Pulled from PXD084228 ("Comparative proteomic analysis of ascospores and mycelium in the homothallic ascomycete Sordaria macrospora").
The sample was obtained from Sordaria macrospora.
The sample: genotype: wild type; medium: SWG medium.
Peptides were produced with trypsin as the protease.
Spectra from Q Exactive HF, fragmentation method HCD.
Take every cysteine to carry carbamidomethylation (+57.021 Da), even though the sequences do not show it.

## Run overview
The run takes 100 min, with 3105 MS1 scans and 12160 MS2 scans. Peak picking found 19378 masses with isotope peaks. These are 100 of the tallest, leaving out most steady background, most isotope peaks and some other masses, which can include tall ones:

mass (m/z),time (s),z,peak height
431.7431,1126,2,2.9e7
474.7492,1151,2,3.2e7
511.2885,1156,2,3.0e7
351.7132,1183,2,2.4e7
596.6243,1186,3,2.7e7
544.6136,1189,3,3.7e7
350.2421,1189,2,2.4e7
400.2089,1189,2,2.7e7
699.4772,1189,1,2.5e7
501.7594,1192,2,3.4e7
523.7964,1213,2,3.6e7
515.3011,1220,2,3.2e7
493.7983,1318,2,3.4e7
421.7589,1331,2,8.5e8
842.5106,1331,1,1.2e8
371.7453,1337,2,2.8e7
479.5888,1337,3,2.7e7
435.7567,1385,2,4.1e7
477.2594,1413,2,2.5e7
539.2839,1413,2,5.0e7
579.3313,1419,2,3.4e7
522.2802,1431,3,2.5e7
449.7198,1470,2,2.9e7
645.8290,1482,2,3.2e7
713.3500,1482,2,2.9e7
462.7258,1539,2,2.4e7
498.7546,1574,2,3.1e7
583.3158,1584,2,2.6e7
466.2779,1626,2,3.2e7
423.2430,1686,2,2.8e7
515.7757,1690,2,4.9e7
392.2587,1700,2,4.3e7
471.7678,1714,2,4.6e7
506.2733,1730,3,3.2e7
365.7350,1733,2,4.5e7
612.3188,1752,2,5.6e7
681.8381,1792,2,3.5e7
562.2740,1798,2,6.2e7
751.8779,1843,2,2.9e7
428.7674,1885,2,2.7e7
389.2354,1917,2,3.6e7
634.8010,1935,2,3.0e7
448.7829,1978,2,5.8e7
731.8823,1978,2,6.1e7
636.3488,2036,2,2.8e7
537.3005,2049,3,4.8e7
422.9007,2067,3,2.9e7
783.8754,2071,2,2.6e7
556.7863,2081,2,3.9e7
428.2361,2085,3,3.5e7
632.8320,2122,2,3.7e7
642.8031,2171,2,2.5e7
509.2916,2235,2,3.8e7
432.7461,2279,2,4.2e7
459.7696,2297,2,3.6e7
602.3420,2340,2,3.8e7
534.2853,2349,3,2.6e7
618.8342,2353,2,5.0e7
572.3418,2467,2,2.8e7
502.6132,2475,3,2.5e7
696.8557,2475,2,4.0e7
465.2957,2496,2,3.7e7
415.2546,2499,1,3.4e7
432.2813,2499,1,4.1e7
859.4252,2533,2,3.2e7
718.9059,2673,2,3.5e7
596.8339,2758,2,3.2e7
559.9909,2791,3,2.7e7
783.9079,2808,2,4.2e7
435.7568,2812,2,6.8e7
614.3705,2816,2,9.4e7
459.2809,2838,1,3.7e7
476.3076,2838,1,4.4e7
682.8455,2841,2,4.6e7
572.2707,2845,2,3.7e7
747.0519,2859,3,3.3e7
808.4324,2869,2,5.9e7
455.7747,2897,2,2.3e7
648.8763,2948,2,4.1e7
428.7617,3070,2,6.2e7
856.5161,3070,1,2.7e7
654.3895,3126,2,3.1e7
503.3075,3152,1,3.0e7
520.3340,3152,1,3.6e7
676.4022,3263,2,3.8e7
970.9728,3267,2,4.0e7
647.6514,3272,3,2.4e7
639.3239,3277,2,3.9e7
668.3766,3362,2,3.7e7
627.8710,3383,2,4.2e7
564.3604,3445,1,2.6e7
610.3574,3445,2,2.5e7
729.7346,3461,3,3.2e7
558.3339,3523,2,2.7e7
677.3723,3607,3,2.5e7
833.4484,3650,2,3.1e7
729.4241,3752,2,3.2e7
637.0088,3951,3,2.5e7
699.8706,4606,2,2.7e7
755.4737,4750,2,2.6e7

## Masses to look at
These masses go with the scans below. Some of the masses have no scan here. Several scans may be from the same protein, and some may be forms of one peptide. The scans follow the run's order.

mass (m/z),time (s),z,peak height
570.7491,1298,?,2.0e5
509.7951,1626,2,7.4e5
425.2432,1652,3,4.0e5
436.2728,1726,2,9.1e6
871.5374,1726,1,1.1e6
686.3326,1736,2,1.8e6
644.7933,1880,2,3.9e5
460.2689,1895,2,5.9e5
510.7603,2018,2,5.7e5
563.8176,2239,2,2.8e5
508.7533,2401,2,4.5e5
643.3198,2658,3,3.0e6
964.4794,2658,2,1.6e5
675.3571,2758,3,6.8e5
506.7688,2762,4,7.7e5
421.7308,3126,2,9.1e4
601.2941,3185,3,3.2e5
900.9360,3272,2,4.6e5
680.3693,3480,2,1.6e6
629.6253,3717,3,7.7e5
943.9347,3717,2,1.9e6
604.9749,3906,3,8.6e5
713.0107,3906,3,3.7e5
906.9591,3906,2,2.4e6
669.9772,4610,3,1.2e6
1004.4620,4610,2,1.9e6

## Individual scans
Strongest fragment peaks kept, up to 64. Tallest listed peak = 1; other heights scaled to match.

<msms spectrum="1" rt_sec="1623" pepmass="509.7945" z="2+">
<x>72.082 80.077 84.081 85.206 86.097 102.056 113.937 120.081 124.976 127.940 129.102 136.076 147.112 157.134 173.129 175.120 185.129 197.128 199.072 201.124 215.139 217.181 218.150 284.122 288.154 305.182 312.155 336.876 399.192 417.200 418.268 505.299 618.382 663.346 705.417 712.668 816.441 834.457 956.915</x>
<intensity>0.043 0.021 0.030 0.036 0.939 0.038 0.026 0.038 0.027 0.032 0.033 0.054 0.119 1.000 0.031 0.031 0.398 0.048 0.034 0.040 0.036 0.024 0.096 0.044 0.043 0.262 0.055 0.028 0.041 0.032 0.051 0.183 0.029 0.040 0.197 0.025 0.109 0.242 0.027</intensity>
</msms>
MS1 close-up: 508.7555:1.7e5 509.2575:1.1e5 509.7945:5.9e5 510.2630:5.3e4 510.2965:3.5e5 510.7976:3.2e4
Plausible peptides:
  ALESLSISAK | 99%
Protein: Autophagy-related protein 33 (SMACR_03759, A0A8S8ZM38)
Peak annotations: 147.112 -> y1 | 218.150 -> y2 | 305.182 -> y3 | 418.268 -> y4 | 505.299 -> y5 | 618.382 -> y6 | 705.417 -> y7 | 834.457 -> y8 | 185.129 -> b2 | 129.102 -> y1-H2O | 201.124 -> y2-NH3 | 288.154 -> y3-NH3 | 816.441 -> y8-H2O | 157.134 -> a2 | 417.200 -> int(ESLS) | 84.081 -> immonium K-NH3 | 86.097 -> immonium L/I | 102.056 -> immonium E

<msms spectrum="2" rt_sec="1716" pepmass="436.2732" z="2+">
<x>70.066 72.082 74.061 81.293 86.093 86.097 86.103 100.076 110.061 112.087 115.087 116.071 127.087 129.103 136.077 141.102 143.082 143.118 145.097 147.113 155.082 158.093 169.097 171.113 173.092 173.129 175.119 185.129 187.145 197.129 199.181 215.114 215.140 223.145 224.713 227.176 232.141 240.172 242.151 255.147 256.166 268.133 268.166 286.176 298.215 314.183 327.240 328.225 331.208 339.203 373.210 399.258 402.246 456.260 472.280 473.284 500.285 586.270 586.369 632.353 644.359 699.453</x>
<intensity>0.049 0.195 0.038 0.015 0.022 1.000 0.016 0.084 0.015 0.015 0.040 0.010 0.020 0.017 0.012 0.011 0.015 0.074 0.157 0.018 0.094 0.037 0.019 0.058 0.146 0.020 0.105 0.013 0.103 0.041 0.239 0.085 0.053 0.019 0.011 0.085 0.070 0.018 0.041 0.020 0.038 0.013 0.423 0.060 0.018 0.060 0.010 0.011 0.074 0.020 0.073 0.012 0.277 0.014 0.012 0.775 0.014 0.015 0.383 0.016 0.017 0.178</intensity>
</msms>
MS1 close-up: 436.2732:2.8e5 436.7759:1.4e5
Plausible peptides:
  ATLLAAVGR | 99%
Protein: Methyltransferase domain-containing protein (SMACR_01627, A0A8S9A0M5)
Peak annotations: 175.119 -> y1 | 232.141 -> y2 | 331.208 -> y3 | 402.246 -> y4 | 473.284 -> y5 | 586.369 -> y6 | 699.453 -> y7 | 173.092 -> b2 | 286.176 -> b3 | 399.258 -> b4 | 158.093 -> y1-NH3 | 215.114 -> y2-NH3 | 314.183 -> y3-NH3 | 456.260 -> y5-NH3 | 155.082 -> b2-H2O | 268.166 -> b3-H2O | 145.097 -> a2 | 115.087 -> int(AA-CO) | 143.082 -> int(AA) | 143.118 -> int(AV-CO) | 171.113 -> int(AV) | 185.129 -> int(LA) | 187.145 -> int(TL-CO) | 197.129 -> int(TL-H2O) | 199.181 -> int(LL-CO) | 215.140 -> int(TL) | 227.176 -> int(LL) | 242.151 -> int(AAV) | 256.166 -> int(LAA) | 298.215 -> int(LLA) | 328.225 -> int(TLL) | 72.082 -> immonium V | 74.061 -> immonium T | 86.097 -> immonium L/I | 112.087 -> immonium R-NH3

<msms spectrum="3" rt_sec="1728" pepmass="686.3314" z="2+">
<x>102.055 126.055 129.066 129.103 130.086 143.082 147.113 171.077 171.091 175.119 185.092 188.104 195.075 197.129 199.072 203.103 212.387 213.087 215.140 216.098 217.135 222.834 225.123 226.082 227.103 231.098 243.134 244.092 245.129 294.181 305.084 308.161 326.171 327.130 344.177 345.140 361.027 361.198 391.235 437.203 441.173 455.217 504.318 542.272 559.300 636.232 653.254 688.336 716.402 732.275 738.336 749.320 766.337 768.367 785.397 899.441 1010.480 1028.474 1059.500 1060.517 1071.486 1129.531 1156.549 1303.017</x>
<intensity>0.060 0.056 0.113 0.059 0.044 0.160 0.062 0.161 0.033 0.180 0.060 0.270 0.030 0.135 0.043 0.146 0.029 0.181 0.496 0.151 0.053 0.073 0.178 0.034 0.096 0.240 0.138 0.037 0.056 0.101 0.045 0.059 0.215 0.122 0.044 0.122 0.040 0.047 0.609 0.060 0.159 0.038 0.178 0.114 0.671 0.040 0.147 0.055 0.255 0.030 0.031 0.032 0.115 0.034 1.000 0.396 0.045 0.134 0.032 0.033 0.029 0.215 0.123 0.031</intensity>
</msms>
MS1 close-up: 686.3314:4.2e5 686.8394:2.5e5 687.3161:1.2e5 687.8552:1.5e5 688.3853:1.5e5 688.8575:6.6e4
Plausible peptides:
  ELTENPEPTWR | 99%
Protein: NADP-dependent oxidoreductase domain-containing protein (SMACR_05610, A0A8S8ZPD0)
Peak annotations: 175.119 -> y1 | 361.198 -> y2 | 559.300 -> y4 | 688.336 -> y5 | 785.397 -> y6 | 899.441 -> y7 | 1028.474 -> y8 | 1129.531 -> y9 | 243.134 -> b2 | 344.177 -> b3 | 542.272 -> y4-NH3 | 768.367 -> y6-NH3 | 1010.480 -> y8-H2O | 225.123 -> b2-H2O | 326.171 -> b3-H2O | 455.217 -> b4-H2O | 102.055 -> a1 | 215.140 -> a2 | 203.103 -> int(TE-CO) | 213.087 -> int(TE-H2O) | 216.098 -> int(EN-CO) | 226.082 -> int(EN-H2O) | 227.103 -> int(PE) | 231.098 -> int(TE) | 244.092 -> int(EN) | 327.130 -> int(TEN-H2O) | 345.140 -> int(TEN)

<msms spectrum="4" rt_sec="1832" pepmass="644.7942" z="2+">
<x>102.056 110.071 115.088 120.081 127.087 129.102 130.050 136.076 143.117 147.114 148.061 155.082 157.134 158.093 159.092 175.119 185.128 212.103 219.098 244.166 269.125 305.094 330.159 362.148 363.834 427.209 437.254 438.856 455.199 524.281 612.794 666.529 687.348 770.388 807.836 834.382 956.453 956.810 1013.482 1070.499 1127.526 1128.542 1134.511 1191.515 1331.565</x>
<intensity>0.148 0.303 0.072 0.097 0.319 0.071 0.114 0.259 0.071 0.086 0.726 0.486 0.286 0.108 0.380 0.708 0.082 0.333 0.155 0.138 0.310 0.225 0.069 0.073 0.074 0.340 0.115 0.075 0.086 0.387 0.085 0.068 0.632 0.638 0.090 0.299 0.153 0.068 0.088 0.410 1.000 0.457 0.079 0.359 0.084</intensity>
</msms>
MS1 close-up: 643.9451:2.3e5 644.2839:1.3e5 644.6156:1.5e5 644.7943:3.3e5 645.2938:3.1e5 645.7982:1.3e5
Plausible peptides:
  PGGGWM[Oxidation]YSYVR | 99%
Protein: Methyltransferase domain-containing protein (SMACR_01627, A0A8S9A0M5)
Peak annotations: 175.119 -> y1 | 437.254 -> y3 | 524.281 -> y4 | 687.348 -> y5 | 834.382 -> y6 | 1134.511 -> y9 | 1191.515 -> y10 | 155.082 -> b2 | 212.103 -> b3 | 269.125 -> b4 | 455.199 -> b5 | 158.093 -> y1-NH3 | 770.388 -> y6-CH4SO | 1013.482 -> y8-CH4SO | 1070.499 -> y9-CH4SO | 1127.526 -> y10-CH4SO | 127.087 -> a2 | 427.209 -> a5 | 612.794 -> p-CH4SO++ | 136.076 -> immonium Y | 159.092 -> immonium W

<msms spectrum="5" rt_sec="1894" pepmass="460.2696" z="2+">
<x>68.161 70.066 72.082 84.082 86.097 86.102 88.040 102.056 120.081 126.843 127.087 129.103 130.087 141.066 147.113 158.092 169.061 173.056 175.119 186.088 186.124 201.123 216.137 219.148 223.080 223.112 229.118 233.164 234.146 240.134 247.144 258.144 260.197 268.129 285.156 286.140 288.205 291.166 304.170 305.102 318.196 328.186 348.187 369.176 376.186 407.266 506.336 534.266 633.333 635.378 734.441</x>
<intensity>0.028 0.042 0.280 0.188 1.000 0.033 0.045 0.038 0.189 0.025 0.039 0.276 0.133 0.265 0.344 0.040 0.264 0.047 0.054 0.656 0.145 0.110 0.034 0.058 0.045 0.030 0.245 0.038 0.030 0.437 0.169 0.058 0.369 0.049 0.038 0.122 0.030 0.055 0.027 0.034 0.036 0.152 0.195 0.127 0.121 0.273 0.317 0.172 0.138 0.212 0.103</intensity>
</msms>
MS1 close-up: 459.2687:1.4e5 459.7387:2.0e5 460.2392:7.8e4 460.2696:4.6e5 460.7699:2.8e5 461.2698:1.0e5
Plausible peptides:
  ANVEVFLK | 99%
Protein: Autophagy-related protein 33 (SMACR_03759, A0A8S8ZM38)
Peak annotations: 147.113 -> y1 | 260.197 -> y2 | 407.266 -> y3 | 506.336 -> y4 | 635.378 -> y5 | 318.196 -> y5++ | 734.441 -> y6 | 186.088 -> b2 | 285.156 -> b3 | 129.103 -> y1-H2O | 130.087 -> y1-NH3 | 169.061 -> b2-NH3 | 268.129 -> b3-NH3 | 158.092 -> a2 | 201.123 -> int(VE-CO) | 219.148 -> int(VF-CO) | 229.118 -> int(VE) | 247.144 -> int(VF) | 328.186 -> int(VEV) | 376.186 -> int(EVF) | 72.082 -> immonium V | 84.082 -> immonium K-NH3 | 86.097 -> immonium L/I | 102.056 -> immonium E | 120.081 -> immonium F

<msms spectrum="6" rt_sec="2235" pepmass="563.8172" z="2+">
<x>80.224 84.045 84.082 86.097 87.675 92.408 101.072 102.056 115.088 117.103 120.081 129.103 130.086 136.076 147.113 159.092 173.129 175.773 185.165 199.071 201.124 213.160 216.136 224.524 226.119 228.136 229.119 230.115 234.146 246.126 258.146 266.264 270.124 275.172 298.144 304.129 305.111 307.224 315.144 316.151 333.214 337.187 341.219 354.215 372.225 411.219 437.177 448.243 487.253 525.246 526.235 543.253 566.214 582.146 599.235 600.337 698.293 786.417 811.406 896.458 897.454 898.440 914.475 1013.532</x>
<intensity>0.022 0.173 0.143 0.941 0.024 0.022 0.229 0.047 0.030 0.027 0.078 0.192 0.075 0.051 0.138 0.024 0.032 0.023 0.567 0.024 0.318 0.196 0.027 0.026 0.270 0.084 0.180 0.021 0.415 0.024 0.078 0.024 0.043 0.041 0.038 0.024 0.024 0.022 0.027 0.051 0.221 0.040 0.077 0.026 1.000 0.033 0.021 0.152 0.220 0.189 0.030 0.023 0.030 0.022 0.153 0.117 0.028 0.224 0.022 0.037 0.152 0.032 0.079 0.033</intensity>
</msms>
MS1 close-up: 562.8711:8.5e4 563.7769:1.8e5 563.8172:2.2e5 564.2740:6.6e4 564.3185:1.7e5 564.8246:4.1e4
Plausible peptides:
  IVQWLDPQK | 99%
Protein: Methyltransferase domain-containing protein (SMACR_01627, A0A8S9A0M5)
Peak annotations: 147.113 -> y1 | 275.172 -> y2 | 372.225 -> y3 | 487.253 -> y4 | 600.337 -> y5 | 786.417 -> y6 | 914.475 -> y7 | 213.160 -> b2 | 341.219 -> b3 | 129.103 -> y1-H2O | 130.086 -> y1-NH3 | 258.146 -> y2-NH3 | 354.215 -> y3-H2O | 896.458 -> y7-H2O | 897.454 -> y7-NH3 | 185.165 -> a2 | 201.124 -> int(LD-CO) | 226.119 -> int(PQ) | 228.136 -> int(VQ) | 229.119 -> int(LD) | 315.144 -> int(QW) | 84.045 -> immonium Q-NH3 | 84.082 -> immonium K-NH3 | 86.097 -> immonium L/I | 101.072 -> immonium Q | 159.092 -> immonium W

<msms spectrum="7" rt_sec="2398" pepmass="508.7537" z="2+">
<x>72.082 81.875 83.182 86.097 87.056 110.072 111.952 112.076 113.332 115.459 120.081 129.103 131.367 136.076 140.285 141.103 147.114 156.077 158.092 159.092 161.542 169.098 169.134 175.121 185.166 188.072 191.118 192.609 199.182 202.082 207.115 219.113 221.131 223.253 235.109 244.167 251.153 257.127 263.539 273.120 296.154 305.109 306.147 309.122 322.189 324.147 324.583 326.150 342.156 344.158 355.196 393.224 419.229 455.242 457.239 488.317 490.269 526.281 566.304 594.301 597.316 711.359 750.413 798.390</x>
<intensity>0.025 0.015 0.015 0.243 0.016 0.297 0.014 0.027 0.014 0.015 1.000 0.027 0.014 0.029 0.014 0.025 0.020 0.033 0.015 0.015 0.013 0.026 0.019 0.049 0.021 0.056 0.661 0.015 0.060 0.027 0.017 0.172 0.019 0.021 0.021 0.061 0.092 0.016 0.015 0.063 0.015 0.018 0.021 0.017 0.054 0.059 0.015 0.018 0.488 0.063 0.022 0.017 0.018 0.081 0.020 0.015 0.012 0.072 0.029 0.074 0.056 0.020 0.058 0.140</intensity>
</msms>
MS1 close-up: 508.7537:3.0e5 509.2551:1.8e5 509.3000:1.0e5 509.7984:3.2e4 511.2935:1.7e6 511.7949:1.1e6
Plausible peptides:
  AFSNAALHW | 99%
Protein: Methyltransferase domain-containing protein (SMACR_01627, A0A8S9A0M5)
Peak annotations: 342.156 -> y2 | 455.242 -> y3 | 526.281 -> y4 | 597.316 -> y5 | 711.359 -> y6 | 798.390 -> y7 | 219.113 -> b2 | 306.147 -> b3 | 324.147 -> y2-H2O | 191.118 -> a2 | 202.082 -> int(SN) | 207.115 -> int(FS-CO) | 235.109 -> int(FS) | 251.153 -> int(LH) | 257.127 -> int(NAA) | 273.120 -> int(SNA) | 322.189 -> int(ALH) | 344.158 -> int(SNAA) | 393.224 -> int(AALH) | 86.097 -> immonium L/I | 87.056 -> immonium N | 110.072 -> immonium H | 120.081 -> immonium F | 159.092 -> immonium W

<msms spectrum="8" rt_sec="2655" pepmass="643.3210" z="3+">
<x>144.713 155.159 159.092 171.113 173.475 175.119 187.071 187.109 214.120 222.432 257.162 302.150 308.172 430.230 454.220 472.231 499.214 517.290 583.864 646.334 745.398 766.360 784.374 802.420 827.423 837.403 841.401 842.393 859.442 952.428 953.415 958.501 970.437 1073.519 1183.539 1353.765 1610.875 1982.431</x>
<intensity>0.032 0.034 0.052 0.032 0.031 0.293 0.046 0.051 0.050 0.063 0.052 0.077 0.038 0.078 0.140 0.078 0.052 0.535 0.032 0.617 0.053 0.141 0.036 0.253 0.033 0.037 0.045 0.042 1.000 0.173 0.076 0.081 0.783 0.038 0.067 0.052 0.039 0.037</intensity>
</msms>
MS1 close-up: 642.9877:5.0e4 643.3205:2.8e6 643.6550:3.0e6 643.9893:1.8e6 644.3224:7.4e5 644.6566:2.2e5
Plausible peptides:
  EWRPTNADVGGVEGWVR | 99%
Protein: Methyltransferase domain-containing protein (SMACR_01627, A0A8S9A0M5)
Peak annotations: 175.119 -> y1 | 517.290 -> y4 | 646.334 -> y5 | 745.398 -> y6 | 802.420 -> y7 | 859.442 -> y8 | 430.230 -> y8++ | 958.501 -> y9 | 472.231 -> b3 | 784.374 -> b6 | 970.437 -> b8 | 1183.539 -> b11 | 257.162 -> y2-NH3 | 454.220 -> b3-H2O | 766.360 -> b6-H2O | 837.403 -> b7-H2O | 952.428 -> b8-H2O | 953.415 -> b8-NH3 | 187.071 -> int(AD) | 214.120 -> int(VGG) | 499.214 -> int(PTNAD) | 159.092 -> immonium W

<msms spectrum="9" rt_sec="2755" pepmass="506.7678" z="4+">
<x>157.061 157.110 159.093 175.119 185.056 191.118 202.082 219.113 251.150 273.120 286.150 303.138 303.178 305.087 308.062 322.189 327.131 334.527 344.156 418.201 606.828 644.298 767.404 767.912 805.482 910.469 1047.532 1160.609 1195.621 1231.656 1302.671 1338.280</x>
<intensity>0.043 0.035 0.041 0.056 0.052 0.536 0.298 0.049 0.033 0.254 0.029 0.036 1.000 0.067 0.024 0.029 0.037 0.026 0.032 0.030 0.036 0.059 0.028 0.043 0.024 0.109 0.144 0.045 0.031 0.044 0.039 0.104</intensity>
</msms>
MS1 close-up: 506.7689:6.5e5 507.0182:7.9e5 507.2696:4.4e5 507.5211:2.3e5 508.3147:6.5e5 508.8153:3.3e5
Plausible peptides:
  AFSNAALHWILRPEDQR | 90%
Protein: Methyltransferase domain-containing protein (SMACR_01627, A0A8S9A0M5)
Peak annotations: 175.119 -> y1 | 303.178 -> y2 | 418.201 -> y3 | 644.298 -> y5 | 606.828 -> y9++ | 219.113 -> b2 | 157.110 -> y1-H2O | 286.150 -> y2-NH3 | 1195.621 -> y9-NH3 | 191.118 -> a2 | 202.082 -> int(SN) | 251.150 -> int(LH) | 273.120 -> int(SNA) | 322.189 -> int(ALH) | 344.156 -> int(SNAA) | 159.093 -> immonium W

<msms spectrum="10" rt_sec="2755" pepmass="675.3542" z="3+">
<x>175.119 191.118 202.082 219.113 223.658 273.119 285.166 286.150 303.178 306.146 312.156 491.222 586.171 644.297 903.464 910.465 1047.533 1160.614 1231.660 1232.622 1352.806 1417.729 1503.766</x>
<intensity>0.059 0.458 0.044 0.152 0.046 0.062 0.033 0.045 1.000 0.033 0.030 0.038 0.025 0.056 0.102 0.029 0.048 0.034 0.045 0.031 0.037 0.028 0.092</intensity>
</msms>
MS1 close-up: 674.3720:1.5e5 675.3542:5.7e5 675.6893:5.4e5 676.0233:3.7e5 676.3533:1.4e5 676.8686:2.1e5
Same neutral mass as scan 9, in a different charge state and at about the same time. Recurring here: that scan's b2, y1, y2 and y5.
Plausible peptides:
  AFSNAALHWILRPEDQR | 90%
Protein: Methyltransferase domain-containing protein (SMACR_01627, A0A8S9A0M5)
Peak annotations: 175.119 -> y1 | 303.178 -> y2 | 644.297 -> y5 | 903.464 -> y15++ | 219.113 -> b2 | 306.146 -> b3 | 491.222 -> b5 | 285.166 -> y2-H2O | 286.150 -> y2-NH3 | 191.118 -> a2 | 202.082 -> int(SN) | 273.119 -> int(SNA)

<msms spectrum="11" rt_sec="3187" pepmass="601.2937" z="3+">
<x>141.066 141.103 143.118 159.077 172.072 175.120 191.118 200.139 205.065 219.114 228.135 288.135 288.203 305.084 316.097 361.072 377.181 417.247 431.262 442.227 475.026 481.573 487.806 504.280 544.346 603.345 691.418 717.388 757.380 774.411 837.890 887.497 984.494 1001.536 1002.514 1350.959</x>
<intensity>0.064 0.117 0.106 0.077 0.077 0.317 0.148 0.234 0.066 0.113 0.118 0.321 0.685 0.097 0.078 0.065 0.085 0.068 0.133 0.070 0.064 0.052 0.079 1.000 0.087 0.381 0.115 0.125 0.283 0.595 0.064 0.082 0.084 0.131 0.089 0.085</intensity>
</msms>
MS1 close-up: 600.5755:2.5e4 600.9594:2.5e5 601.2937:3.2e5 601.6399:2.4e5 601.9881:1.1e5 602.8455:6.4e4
Plausible peptides:
  GTFAFEM[Oxidation]GGLGNVSEIR with an M+1 precursor | 99%
Protein: Methyltransferase domain-containing protein (SMACR_01627, A0A8S9A0M5)
Peak annotations: 175.120 -> y1 | 288.203 -> y2 | 417.247 -> y3 | 504.280 -> y4 | 603.345 -> y5 | 717.388 -> y6 | 774.411 -> y7 | 887.497 -> y8 | 1001.536 -> y10 | 159.077 -> b2 | 377.181 -> b4 | 757.380 -> y7-NH3 | 141.066 -> b2-H2O | 288.135 -> b3-H2O | 172.072 -> int(GN) | 191.118 -> int(FA-CO) | 205.065 -> int(M[Oxidation]G) | 219.114 -> int(FA) | 228.135 -> int(GGL)

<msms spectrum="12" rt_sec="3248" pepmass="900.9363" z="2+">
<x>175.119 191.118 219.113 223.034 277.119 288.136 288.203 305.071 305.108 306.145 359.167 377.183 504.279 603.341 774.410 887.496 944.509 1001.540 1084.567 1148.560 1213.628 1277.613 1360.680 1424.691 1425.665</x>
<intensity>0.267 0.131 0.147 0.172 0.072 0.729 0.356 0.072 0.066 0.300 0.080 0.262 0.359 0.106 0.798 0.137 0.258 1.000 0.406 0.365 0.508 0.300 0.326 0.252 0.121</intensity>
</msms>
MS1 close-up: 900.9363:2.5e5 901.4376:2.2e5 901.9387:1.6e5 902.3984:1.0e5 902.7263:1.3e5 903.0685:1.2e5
Plausible peptides:
  GTFAFEM[Oxidation]GGLGNVSEIR | 99%
Protein: Methyltransferase domain-containing protein (SMACR_01627, A0A8S9A0M5)
Peak annotations: 175.119 -> y1 | 288.203 -> y2 | 504.279 -> y4 | 603.341 -> y5 | 774.410 -> y7 | 887.496 -> y8 | 944.509 -> y9 | 1001.540 -> y10 | 1148.560 -> y11 | 1277.613 -> y12 | 1424.691 -> y13 | 306.145 -> b3 | 377.183 -> b4 | 1084.567 -> y11-CH4SO | 1360.680 -> y13-CH4SO | 288.136 -> b3-H2O | 359.167 -> b4-H2O | 191.118 -> int(FA-CO) | 219.113 -> int(FA) | 277.119 -> int(FE)

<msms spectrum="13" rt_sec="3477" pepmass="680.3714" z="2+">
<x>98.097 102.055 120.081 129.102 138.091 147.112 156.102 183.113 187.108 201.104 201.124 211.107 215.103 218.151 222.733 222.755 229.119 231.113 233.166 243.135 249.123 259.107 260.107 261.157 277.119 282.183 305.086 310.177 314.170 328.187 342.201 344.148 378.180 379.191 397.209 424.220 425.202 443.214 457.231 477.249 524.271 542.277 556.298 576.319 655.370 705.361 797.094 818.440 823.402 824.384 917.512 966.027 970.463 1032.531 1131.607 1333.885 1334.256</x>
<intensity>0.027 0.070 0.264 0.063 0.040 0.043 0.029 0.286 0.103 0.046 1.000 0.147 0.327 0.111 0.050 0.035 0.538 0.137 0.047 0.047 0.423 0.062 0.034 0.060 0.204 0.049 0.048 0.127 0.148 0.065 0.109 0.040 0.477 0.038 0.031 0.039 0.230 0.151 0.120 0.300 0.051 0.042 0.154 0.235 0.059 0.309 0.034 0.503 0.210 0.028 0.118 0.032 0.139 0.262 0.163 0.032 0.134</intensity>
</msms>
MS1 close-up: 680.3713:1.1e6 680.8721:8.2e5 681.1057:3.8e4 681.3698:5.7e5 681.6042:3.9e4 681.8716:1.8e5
Plausible peptides:
  EVVDVLEVVCAK | 90%
Protein: Methyltransferase domain-containing protein (SMACR_01627, A0A8S9A0M5)
Peak annotations: 147.112 -> y1 | 218.151 -> y2 | 378.180 -> y3 | 477.249 -> y4 | 576.319 -> y5 | 705.361 -> y6 | 818.440 -> y7 | 917.512 -> y8 | 1032.531 -> y9 | 1131.607 -> y10 | 229.119 -> b2 | 328.187 -> b3 | 443.214 -> b4 | 542.277 -> b5 | 655.370 -> b6 | 129.102 -> y1-H2O | 211.107 -> b2-H2O | 310.177 -> b3-H2O | 425.202 -> b4-H2O | 524.271 -> b5-H2O | 102.055 -> a1 | 201.124 -> a2 | 187.108 -> int(VD-CO) | 215.103 -> int(VD) | 243.135 -> int(LE) | 260.107 -> int(VC) | 314.170 -> int(VVD) | 342.201 -> int(VLE) | 457.231 -> int(DVLE)

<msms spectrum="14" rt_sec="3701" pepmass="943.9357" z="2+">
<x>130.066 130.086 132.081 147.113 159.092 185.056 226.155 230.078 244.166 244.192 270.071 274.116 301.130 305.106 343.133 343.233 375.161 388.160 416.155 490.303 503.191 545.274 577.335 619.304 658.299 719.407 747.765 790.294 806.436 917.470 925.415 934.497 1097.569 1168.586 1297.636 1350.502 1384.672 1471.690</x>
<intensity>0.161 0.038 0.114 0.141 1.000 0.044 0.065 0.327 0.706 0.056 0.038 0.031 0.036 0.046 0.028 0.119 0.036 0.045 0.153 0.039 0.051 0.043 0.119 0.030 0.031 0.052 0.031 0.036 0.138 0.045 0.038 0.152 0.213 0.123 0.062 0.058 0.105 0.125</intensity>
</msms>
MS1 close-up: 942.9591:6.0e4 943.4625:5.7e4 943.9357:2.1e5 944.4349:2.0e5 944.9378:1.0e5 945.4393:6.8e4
Plausible peptides:
  DNWSSEAYQSAASFVPK | 99%
Protein: Methyltransferase domain-containing protein (SMACR_01627, A0A8S9A0M5)
Peak annotations: 147.113 -> y1 | 244.166 -> y2 | 343.233 -> y3 | 490.303 -> y4 | 577.335 -> y5 | 719.407 -> y7 | 806.436 -> y8 | 934.497 -> y9 | 1097.569 -> y10 | 1168.586 -> y11 | 1297.636 -> y12 | 1384.672 -> y13 | 1471.690 -> y14 | 230.078 -> b2 | 416.155 -> b3 | 503.191 -> b4 | 790.294 -> b7 | 130.086 -> y1-NH3 | 226.155 -> y2-H2O | 917.470 -> y9-NH3 | 388.160 -> a3 | 274.116 -> int(WS) | 301.130 -> int(NW) | 159.092 -> immonium W

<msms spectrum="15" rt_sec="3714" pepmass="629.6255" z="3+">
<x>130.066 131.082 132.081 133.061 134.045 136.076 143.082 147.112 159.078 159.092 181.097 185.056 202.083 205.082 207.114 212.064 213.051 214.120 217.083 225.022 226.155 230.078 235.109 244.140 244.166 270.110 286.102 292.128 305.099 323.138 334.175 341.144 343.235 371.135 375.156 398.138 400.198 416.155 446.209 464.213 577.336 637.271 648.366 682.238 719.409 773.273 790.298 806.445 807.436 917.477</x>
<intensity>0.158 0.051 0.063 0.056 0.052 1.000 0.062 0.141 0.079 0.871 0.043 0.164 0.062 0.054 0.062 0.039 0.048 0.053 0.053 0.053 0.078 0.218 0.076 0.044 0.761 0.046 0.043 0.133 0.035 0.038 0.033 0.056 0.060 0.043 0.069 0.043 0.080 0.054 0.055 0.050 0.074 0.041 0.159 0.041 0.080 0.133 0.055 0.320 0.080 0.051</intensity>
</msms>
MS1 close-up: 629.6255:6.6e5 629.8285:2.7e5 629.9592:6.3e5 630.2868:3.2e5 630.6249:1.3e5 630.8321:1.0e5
The same neutral mass as scan 14, at another charge and at about the same time. Recurring here: scan 14's b3, b7, y1, y2, y3, y5, y7 and y8.
Plausible peptides:
  DNWSSEAYQSAASFVPK | 99%
Protein: Methyltransferase domain-containing protein (SMACR_01627, A0A8S9A0M5)
Peak annotations: 147.112 -> y1 | 244.166 -> y2 | 343.235 -> y3 | 577.336 -> y5 | 648.366 -> y6 | 719.409 -> y7 | 806.445 -> y8 | 230.078 -> b2 | 416.155 -> b3 | 790.298 -> b7 | 226.155 -> y2-H2O | 917.477 -> y9-NH3 | 212.064 -> b2-H2O | 213.051 -> b2-NH3 | 773.273 -> b7-NH3 | 202.083 -> a2 | 131.082 -> int(SA-CO) | 143.082 -> int(AA) | 159.078 -> int(SA) | 207.114 -> int(AY-CO) | 217.083 -> int(SE) | 235.109 -> int(AY) | 292.128 -> int(YQ) | 334.175 -> int(SFV) | 136.076 -> immonium Y | 159.092 -> immonium W

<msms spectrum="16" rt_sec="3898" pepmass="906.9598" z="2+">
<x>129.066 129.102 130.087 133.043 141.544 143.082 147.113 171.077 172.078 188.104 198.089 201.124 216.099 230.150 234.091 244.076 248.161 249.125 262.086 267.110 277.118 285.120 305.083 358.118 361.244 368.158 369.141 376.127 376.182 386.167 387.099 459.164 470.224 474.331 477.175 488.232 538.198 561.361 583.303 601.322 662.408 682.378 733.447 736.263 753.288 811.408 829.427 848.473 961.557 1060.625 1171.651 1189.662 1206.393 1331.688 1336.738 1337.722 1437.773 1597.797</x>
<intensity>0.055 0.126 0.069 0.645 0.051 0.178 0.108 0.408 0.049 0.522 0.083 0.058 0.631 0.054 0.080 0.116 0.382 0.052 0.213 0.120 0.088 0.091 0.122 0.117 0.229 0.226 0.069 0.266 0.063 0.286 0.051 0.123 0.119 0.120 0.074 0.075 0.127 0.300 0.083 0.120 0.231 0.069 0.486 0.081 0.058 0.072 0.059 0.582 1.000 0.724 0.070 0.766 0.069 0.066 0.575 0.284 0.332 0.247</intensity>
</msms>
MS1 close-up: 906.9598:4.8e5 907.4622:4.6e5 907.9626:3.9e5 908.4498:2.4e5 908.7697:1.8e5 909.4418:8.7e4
Plausible peptides:
  NTCTFEVLDATSLITK | 99%
Protein: Methyltransferase domain-containing protein (SMACR_01627, A0A8S9A0M5)
Peak annotations: 147.113 -> y1 | 248.161 -> y2 | 361.244 -> y3 | 474.331 -> y4 | 561.361 -> y5 | 662.408 -> y6 | 733.447 -> y7 | 848.473 -> y8 | 961.557 -> y9 | 1060.625 -> y10 | 1189.662 -> y11 | 1336.738 -> y12 | 1437.773 -> y13 | 216.099 -> b2 | 376.127 -> b3 | 477.175 -> b4 | 753.288 -> b6 | 129.102 -> y1-H2O | 130.087 -> y1-NH3 | 230.150 -> y2-H2O | 1171.651 -> y11-H2O | 198.089 -> b2-H2O | 358.118 -> b3-H2O | 459.164 -> b4-H2O | 736.263 -> b6-NH3 | 188.104 -> a2 | 201.124 -> int(SL) | 234.091 -> int(TC-CO) | 244.076 -> int(TC-H2O) | 249.125 -> int(TF) | 262.086 -> int(TC) | 277.118 -> int(FE) | 538.198 -> int(CTFE) | 133.043 -> immonium C(cam)

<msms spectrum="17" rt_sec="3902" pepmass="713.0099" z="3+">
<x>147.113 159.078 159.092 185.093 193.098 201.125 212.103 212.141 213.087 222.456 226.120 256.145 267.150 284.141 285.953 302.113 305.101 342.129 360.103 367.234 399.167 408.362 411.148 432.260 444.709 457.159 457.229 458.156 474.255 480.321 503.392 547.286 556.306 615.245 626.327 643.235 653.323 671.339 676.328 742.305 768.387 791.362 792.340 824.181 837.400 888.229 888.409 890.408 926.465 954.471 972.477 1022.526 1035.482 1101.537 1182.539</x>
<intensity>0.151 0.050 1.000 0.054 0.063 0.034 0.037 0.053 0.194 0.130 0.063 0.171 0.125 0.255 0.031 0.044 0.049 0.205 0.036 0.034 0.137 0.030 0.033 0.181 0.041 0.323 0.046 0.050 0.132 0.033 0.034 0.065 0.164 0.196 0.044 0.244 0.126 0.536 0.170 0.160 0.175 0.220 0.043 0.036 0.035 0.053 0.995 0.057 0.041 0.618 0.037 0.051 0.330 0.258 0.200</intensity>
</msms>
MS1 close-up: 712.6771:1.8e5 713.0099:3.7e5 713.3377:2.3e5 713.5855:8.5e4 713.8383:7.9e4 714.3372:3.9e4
Plausible peptides:
  KAQEVDPWFFPDEDWVK with an M+1 precursor | 99%
Protein: Methyltransferase domain-containing protein (SMACR_01627, A0A8S9A0M5)
Peak annotations: 147.113 -> y1 | 432.260 -> y3 | 547.286 -> y4 | 676.328 -> y5 | 791.362 -> y6 | 888.409 -> y7 | 444.709 -> y7++ | 1035.482 -> y8 | 1182.539 -> y9 | 556.306 -> b5 | 671.339 -> b6 | 768.387 -> b7 | 954.471 -> b8 | 1101.537 -> b9 | 653.323 -> b6-H2O | 185.093 -> int(DP-CO) | 213.087 -> int(DP) | 256.145 -> int(PW-CO) | 284.141 -> int(PW) | 302.113 -> int(DW) | 342.129 -> int(PDE) | 360.103 -> int(DED) | 399.167 -> int(DPW) | 457.159 -> int(PDED) | 643.235 -> int(PDEDW) | 742.305 -> int(PDEDWV) | 159.092 -> immonium W

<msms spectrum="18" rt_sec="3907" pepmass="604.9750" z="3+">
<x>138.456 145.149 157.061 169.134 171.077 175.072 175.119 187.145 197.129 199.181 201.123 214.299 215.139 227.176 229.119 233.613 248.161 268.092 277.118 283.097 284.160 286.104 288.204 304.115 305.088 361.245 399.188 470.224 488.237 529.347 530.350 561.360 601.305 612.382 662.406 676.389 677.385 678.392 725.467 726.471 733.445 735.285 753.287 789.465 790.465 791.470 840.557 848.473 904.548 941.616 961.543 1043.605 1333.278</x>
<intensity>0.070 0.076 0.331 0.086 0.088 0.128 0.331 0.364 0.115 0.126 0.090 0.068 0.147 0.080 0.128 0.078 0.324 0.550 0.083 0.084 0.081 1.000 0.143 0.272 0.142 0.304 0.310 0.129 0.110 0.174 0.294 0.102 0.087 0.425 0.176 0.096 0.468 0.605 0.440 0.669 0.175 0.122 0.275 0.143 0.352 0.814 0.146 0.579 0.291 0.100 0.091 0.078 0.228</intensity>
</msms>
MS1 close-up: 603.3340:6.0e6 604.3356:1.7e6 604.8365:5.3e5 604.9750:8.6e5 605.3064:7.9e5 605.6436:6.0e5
Same neutral mass as scan 16, in a different charge state and at about the same time. Shared peaks include scan 16's b6, y2, y3, y5, y6, y7, y8 and y9.
Plausible peptides:
  NTCTFEVLDATSLITK | 99%
Protein: Methyltransferase domain-containing protein (SMACR_01627, A0A8S9A0M5)
Peak annotations: 248.161 -> y2 | 361.245 -> y3 | 561.360 -> y5 | 662.406 -> y6 | 733.445 -> y7 | 848.473 -> y8 | 961.543 -> y9 | 753.287 -> b6 | 1043.605 -> y10-NH3 | 735.285 -> b6-H2O

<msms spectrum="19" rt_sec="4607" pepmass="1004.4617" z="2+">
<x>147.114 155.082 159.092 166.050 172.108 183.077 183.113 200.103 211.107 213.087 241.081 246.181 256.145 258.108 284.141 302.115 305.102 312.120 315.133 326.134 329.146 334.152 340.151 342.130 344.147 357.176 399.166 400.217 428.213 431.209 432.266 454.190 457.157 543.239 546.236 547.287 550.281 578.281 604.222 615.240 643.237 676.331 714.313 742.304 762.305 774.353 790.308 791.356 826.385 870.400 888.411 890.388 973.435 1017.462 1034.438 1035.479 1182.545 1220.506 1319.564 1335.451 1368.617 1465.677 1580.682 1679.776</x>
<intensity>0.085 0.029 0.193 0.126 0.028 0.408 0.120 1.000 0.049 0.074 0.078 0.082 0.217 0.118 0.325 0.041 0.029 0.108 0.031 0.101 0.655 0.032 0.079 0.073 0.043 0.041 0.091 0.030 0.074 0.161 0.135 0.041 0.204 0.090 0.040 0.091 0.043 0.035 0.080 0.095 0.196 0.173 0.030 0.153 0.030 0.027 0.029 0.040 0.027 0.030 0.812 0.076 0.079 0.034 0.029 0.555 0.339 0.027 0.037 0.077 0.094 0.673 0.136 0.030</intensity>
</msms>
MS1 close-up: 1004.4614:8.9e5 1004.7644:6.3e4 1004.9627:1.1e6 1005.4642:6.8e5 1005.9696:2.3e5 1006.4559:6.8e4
Plausible peptides:
  AQEVDPWFFPDEDWVK | 99%
Protein: Methyltransferase domain-containing protein (SMACR_01627, A0A8S9A0M5)
Peak annotations: 147.114 -> y1 | 246.181 -> y2 | 432.266 -> y3 | 547.287 -> y4 | 676.331 -> y5 | 791.356 -> y6 | 888.411 -> y7 | 1035.479 -> y8 | 1182.545 -> y9 | 1368.617 -> y10 | 1465.677 -> y11 | 1679.776 -> y13 | 200.103 -> b2 | 329.146 -> b3 | 428.213 -> b4 | 543.239 -> b5 | 973.435 -> b8 | 870.400 -> y7-H2O | 1017.462 -> y8-H2O | 183.077 -> b2-NH3 | 312.120 -> b3-NH3 | 172.108 -> a2 | 400.217 -> a4 | 213.087 -> int(DP) | 256.145 -> int(PW-CO) | 258.108 -> int(QE) | 284.141 -> int(PW) | 302.115 -> int(DW) | 326.134 -> int(EVD-H2O) | 334.152 -> int(WF) | 342.130 -> int(PDE) | 344.147 -> int(EVD) | 357.176 -> int(QEV) | 399.166 -> int(DPW) | 431.209 -> int(PWF) | 457.157 -> int(PDED) | 546.236 -> int(DPWF) | 643.237 -> int(PDEDW) | 742.304 -> int(PDEDWV) | 159.092 -> immonium W

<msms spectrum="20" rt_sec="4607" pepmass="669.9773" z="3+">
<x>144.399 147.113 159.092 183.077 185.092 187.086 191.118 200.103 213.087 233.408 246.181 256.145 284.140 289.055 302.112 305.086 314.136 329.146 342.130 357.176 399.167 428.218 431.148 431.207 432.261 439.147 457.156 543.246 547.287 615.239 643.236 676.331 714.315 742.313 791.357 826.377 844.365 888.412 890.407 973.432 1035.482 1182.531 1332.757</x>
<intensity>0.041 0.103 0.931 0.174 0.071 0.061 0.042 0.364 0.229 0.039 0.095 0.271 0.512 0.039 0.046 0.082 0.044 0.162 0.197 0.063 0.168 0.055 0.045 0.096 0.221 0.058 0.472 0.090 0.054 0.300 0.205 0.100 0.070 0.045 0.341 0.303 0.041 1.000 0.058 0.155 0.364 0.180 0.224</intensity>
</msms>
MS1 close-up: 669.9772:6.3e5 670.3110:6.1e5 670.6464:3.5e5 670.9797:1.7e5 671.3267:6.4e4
The same neutral mass as scan 19, in a different charge state and at about the same time. Recurring here: scan 19's y2, y3, y4, y5, y6, y7, y8 and y9.
Plausible peptides:
  AQEVDPWFFPDEDWVK | 99%
Protein: Methyltransferase domain-containing protein (SMACR_01627, A0A8S9A0M5)
Peak annotations: 147.113 -> y1 | 246.181 -> y2 | 432.261 -> y3 | 547.287 -> y4 | 676.331 -> y5 | 791.357 -> y6 | 888.412 -> y7 | 1035.482 -> y8 | 1182.531 -> y9 | 200.103 -> b2 | 329.146 -> b3 | 428.218 -> b4 | 543.246 -> b5 | 826.377 -> b7 | 973.432 -> b8 | 183.077 -> b2-NH3 | 185.092 -> int(DP-CO) | 213.087 -> int(DP) | 256.145 -> int(PW-CO) | 284.140 -> int(PW) | 302.112 -> int(DW) | 342.130 -> int(PDE) | 357.176 -> int(QEV) | 399.167 -> int(DPW) | 431.207 -> int(PWF) | 457.156 -> int(PDED) | 643.236 -> int(PDEDW) | 159.092 -> immonium W

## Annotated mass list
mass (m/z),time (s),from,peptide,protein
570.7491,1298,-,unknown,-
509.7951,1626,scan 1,ALESLSISAK,Autophagy-related protein 33 (A0A8S8ZM38)
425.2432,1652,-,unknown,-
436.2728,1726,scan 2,ATLLAAVGR,Methyltransferase domain-containing protein (A0A8S9A0M5)
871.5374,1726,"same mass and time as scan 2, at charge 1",ATLLAAVGR,Methyltransferase domain-containing protein (A0A8S9A0M5)
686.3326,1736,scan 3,ELTENPEPTWR,NADP-dependent oxidoreductase domain-containing protein (A0A8S8ZPD0)
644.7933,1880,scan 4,PGGGWM[Oxidation]YSYVR,Methyltransferase domain-containing protein (A0A8S9A0M5)
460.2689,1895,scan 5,ANVEVFLK,Autophagy-related protein 33 (A0A8S8ZM38)
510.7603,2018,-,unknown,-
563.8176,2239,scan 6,IVQWLDPQK,Methyltransferase domain-containing protein (A0A8S9A0M5)
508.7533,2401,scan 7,AFSNAALHW,Methyltransferase domain-containing protein (A0A8S9A0M5)
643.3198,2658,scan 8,EWRPTNADVGGVEGWVR,Methyltransferase domain-containing protein (A0A8S9A0M5)
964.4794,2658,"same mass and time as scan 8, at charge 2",EWRPTNADVGGVEGWVR,Methyltransferase domain-containing protein (A0A8S9A0M5)
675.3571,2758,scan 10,AFSNAALHWILRPEDQR,Methyltransferase domain-containing protein (A0A8S9A0M5)
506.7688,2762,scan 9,AFSNAALHWILRPEDQR,Methyltransferase domain-containing protein (A0A8S9A0M5)
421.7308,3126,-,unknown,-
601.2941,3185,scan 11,GTFAFEM[Oxidation]GGLGNVSEIR with an M+1 precursor,Methyltransferase domain-containing protein (A0A8S9A0M5)
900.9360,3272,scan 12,GTFAFEM[Oxidation]GGLGNVSEIR,Methyltransferase domain-containing protein (A0A8S9A0M5)
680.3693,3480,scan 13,EVVDVLEVVCAK,Methyltransferase domain-containing protein (A0A8S9A0M5)
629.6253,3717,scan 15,DNWSSEAYQSAASFVPK,Methyltransferase domain-containing protein (A0A8S9A0M5)
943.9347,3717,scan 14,DNWSSEAYQSAASFVPK,Methyltransferase domain-containing protein (A0A8S9A0M5)
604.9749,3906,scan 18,NTCTFEVLDATSLITK,Methyltransferase domain-containing protein (A0A8S9A0M5)
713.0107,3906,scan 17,KAQEVDPWFFPDEDWVK with an M+1 precursor,Methyltransferase domain-containing protein (A0A8S9A0M5)
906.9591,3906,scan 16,NTCTFEVLDATSLITK,Methyltransferase domain-containing protein (A0A8S9A0M5)
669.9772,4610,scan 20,AQEVDPWFFPDEDWVK,Methyltransferase domain-containing protein (A0A8S9A0M5)
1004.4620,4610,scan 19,AQEVDPWFFPDEDWVK,Methyltransferase domain-containing protein (A0A8S9A0M5)

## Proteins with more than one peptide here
- Scans 1 and 5: 2 peptides of Autophagy-related protein 33 (SMACR_03759, A0A8S8ZM38). These scans cover residues 47-56 and 180-187 of its 220 residues.
- Scans 2, 4, 6, 7, 8, 9, 10, 11, 12, 13, 14, 15, 16, 17, 18, 19 and 20: 12 peptides of Methyltransferase domain-containing protein (SMACR_01627, A0A8S9A0M5). These scans cover residues 8-24, 29-37, 91-106, 117-133, 148-173, 179-195, 213-229 and 251-273 of its 281 residues.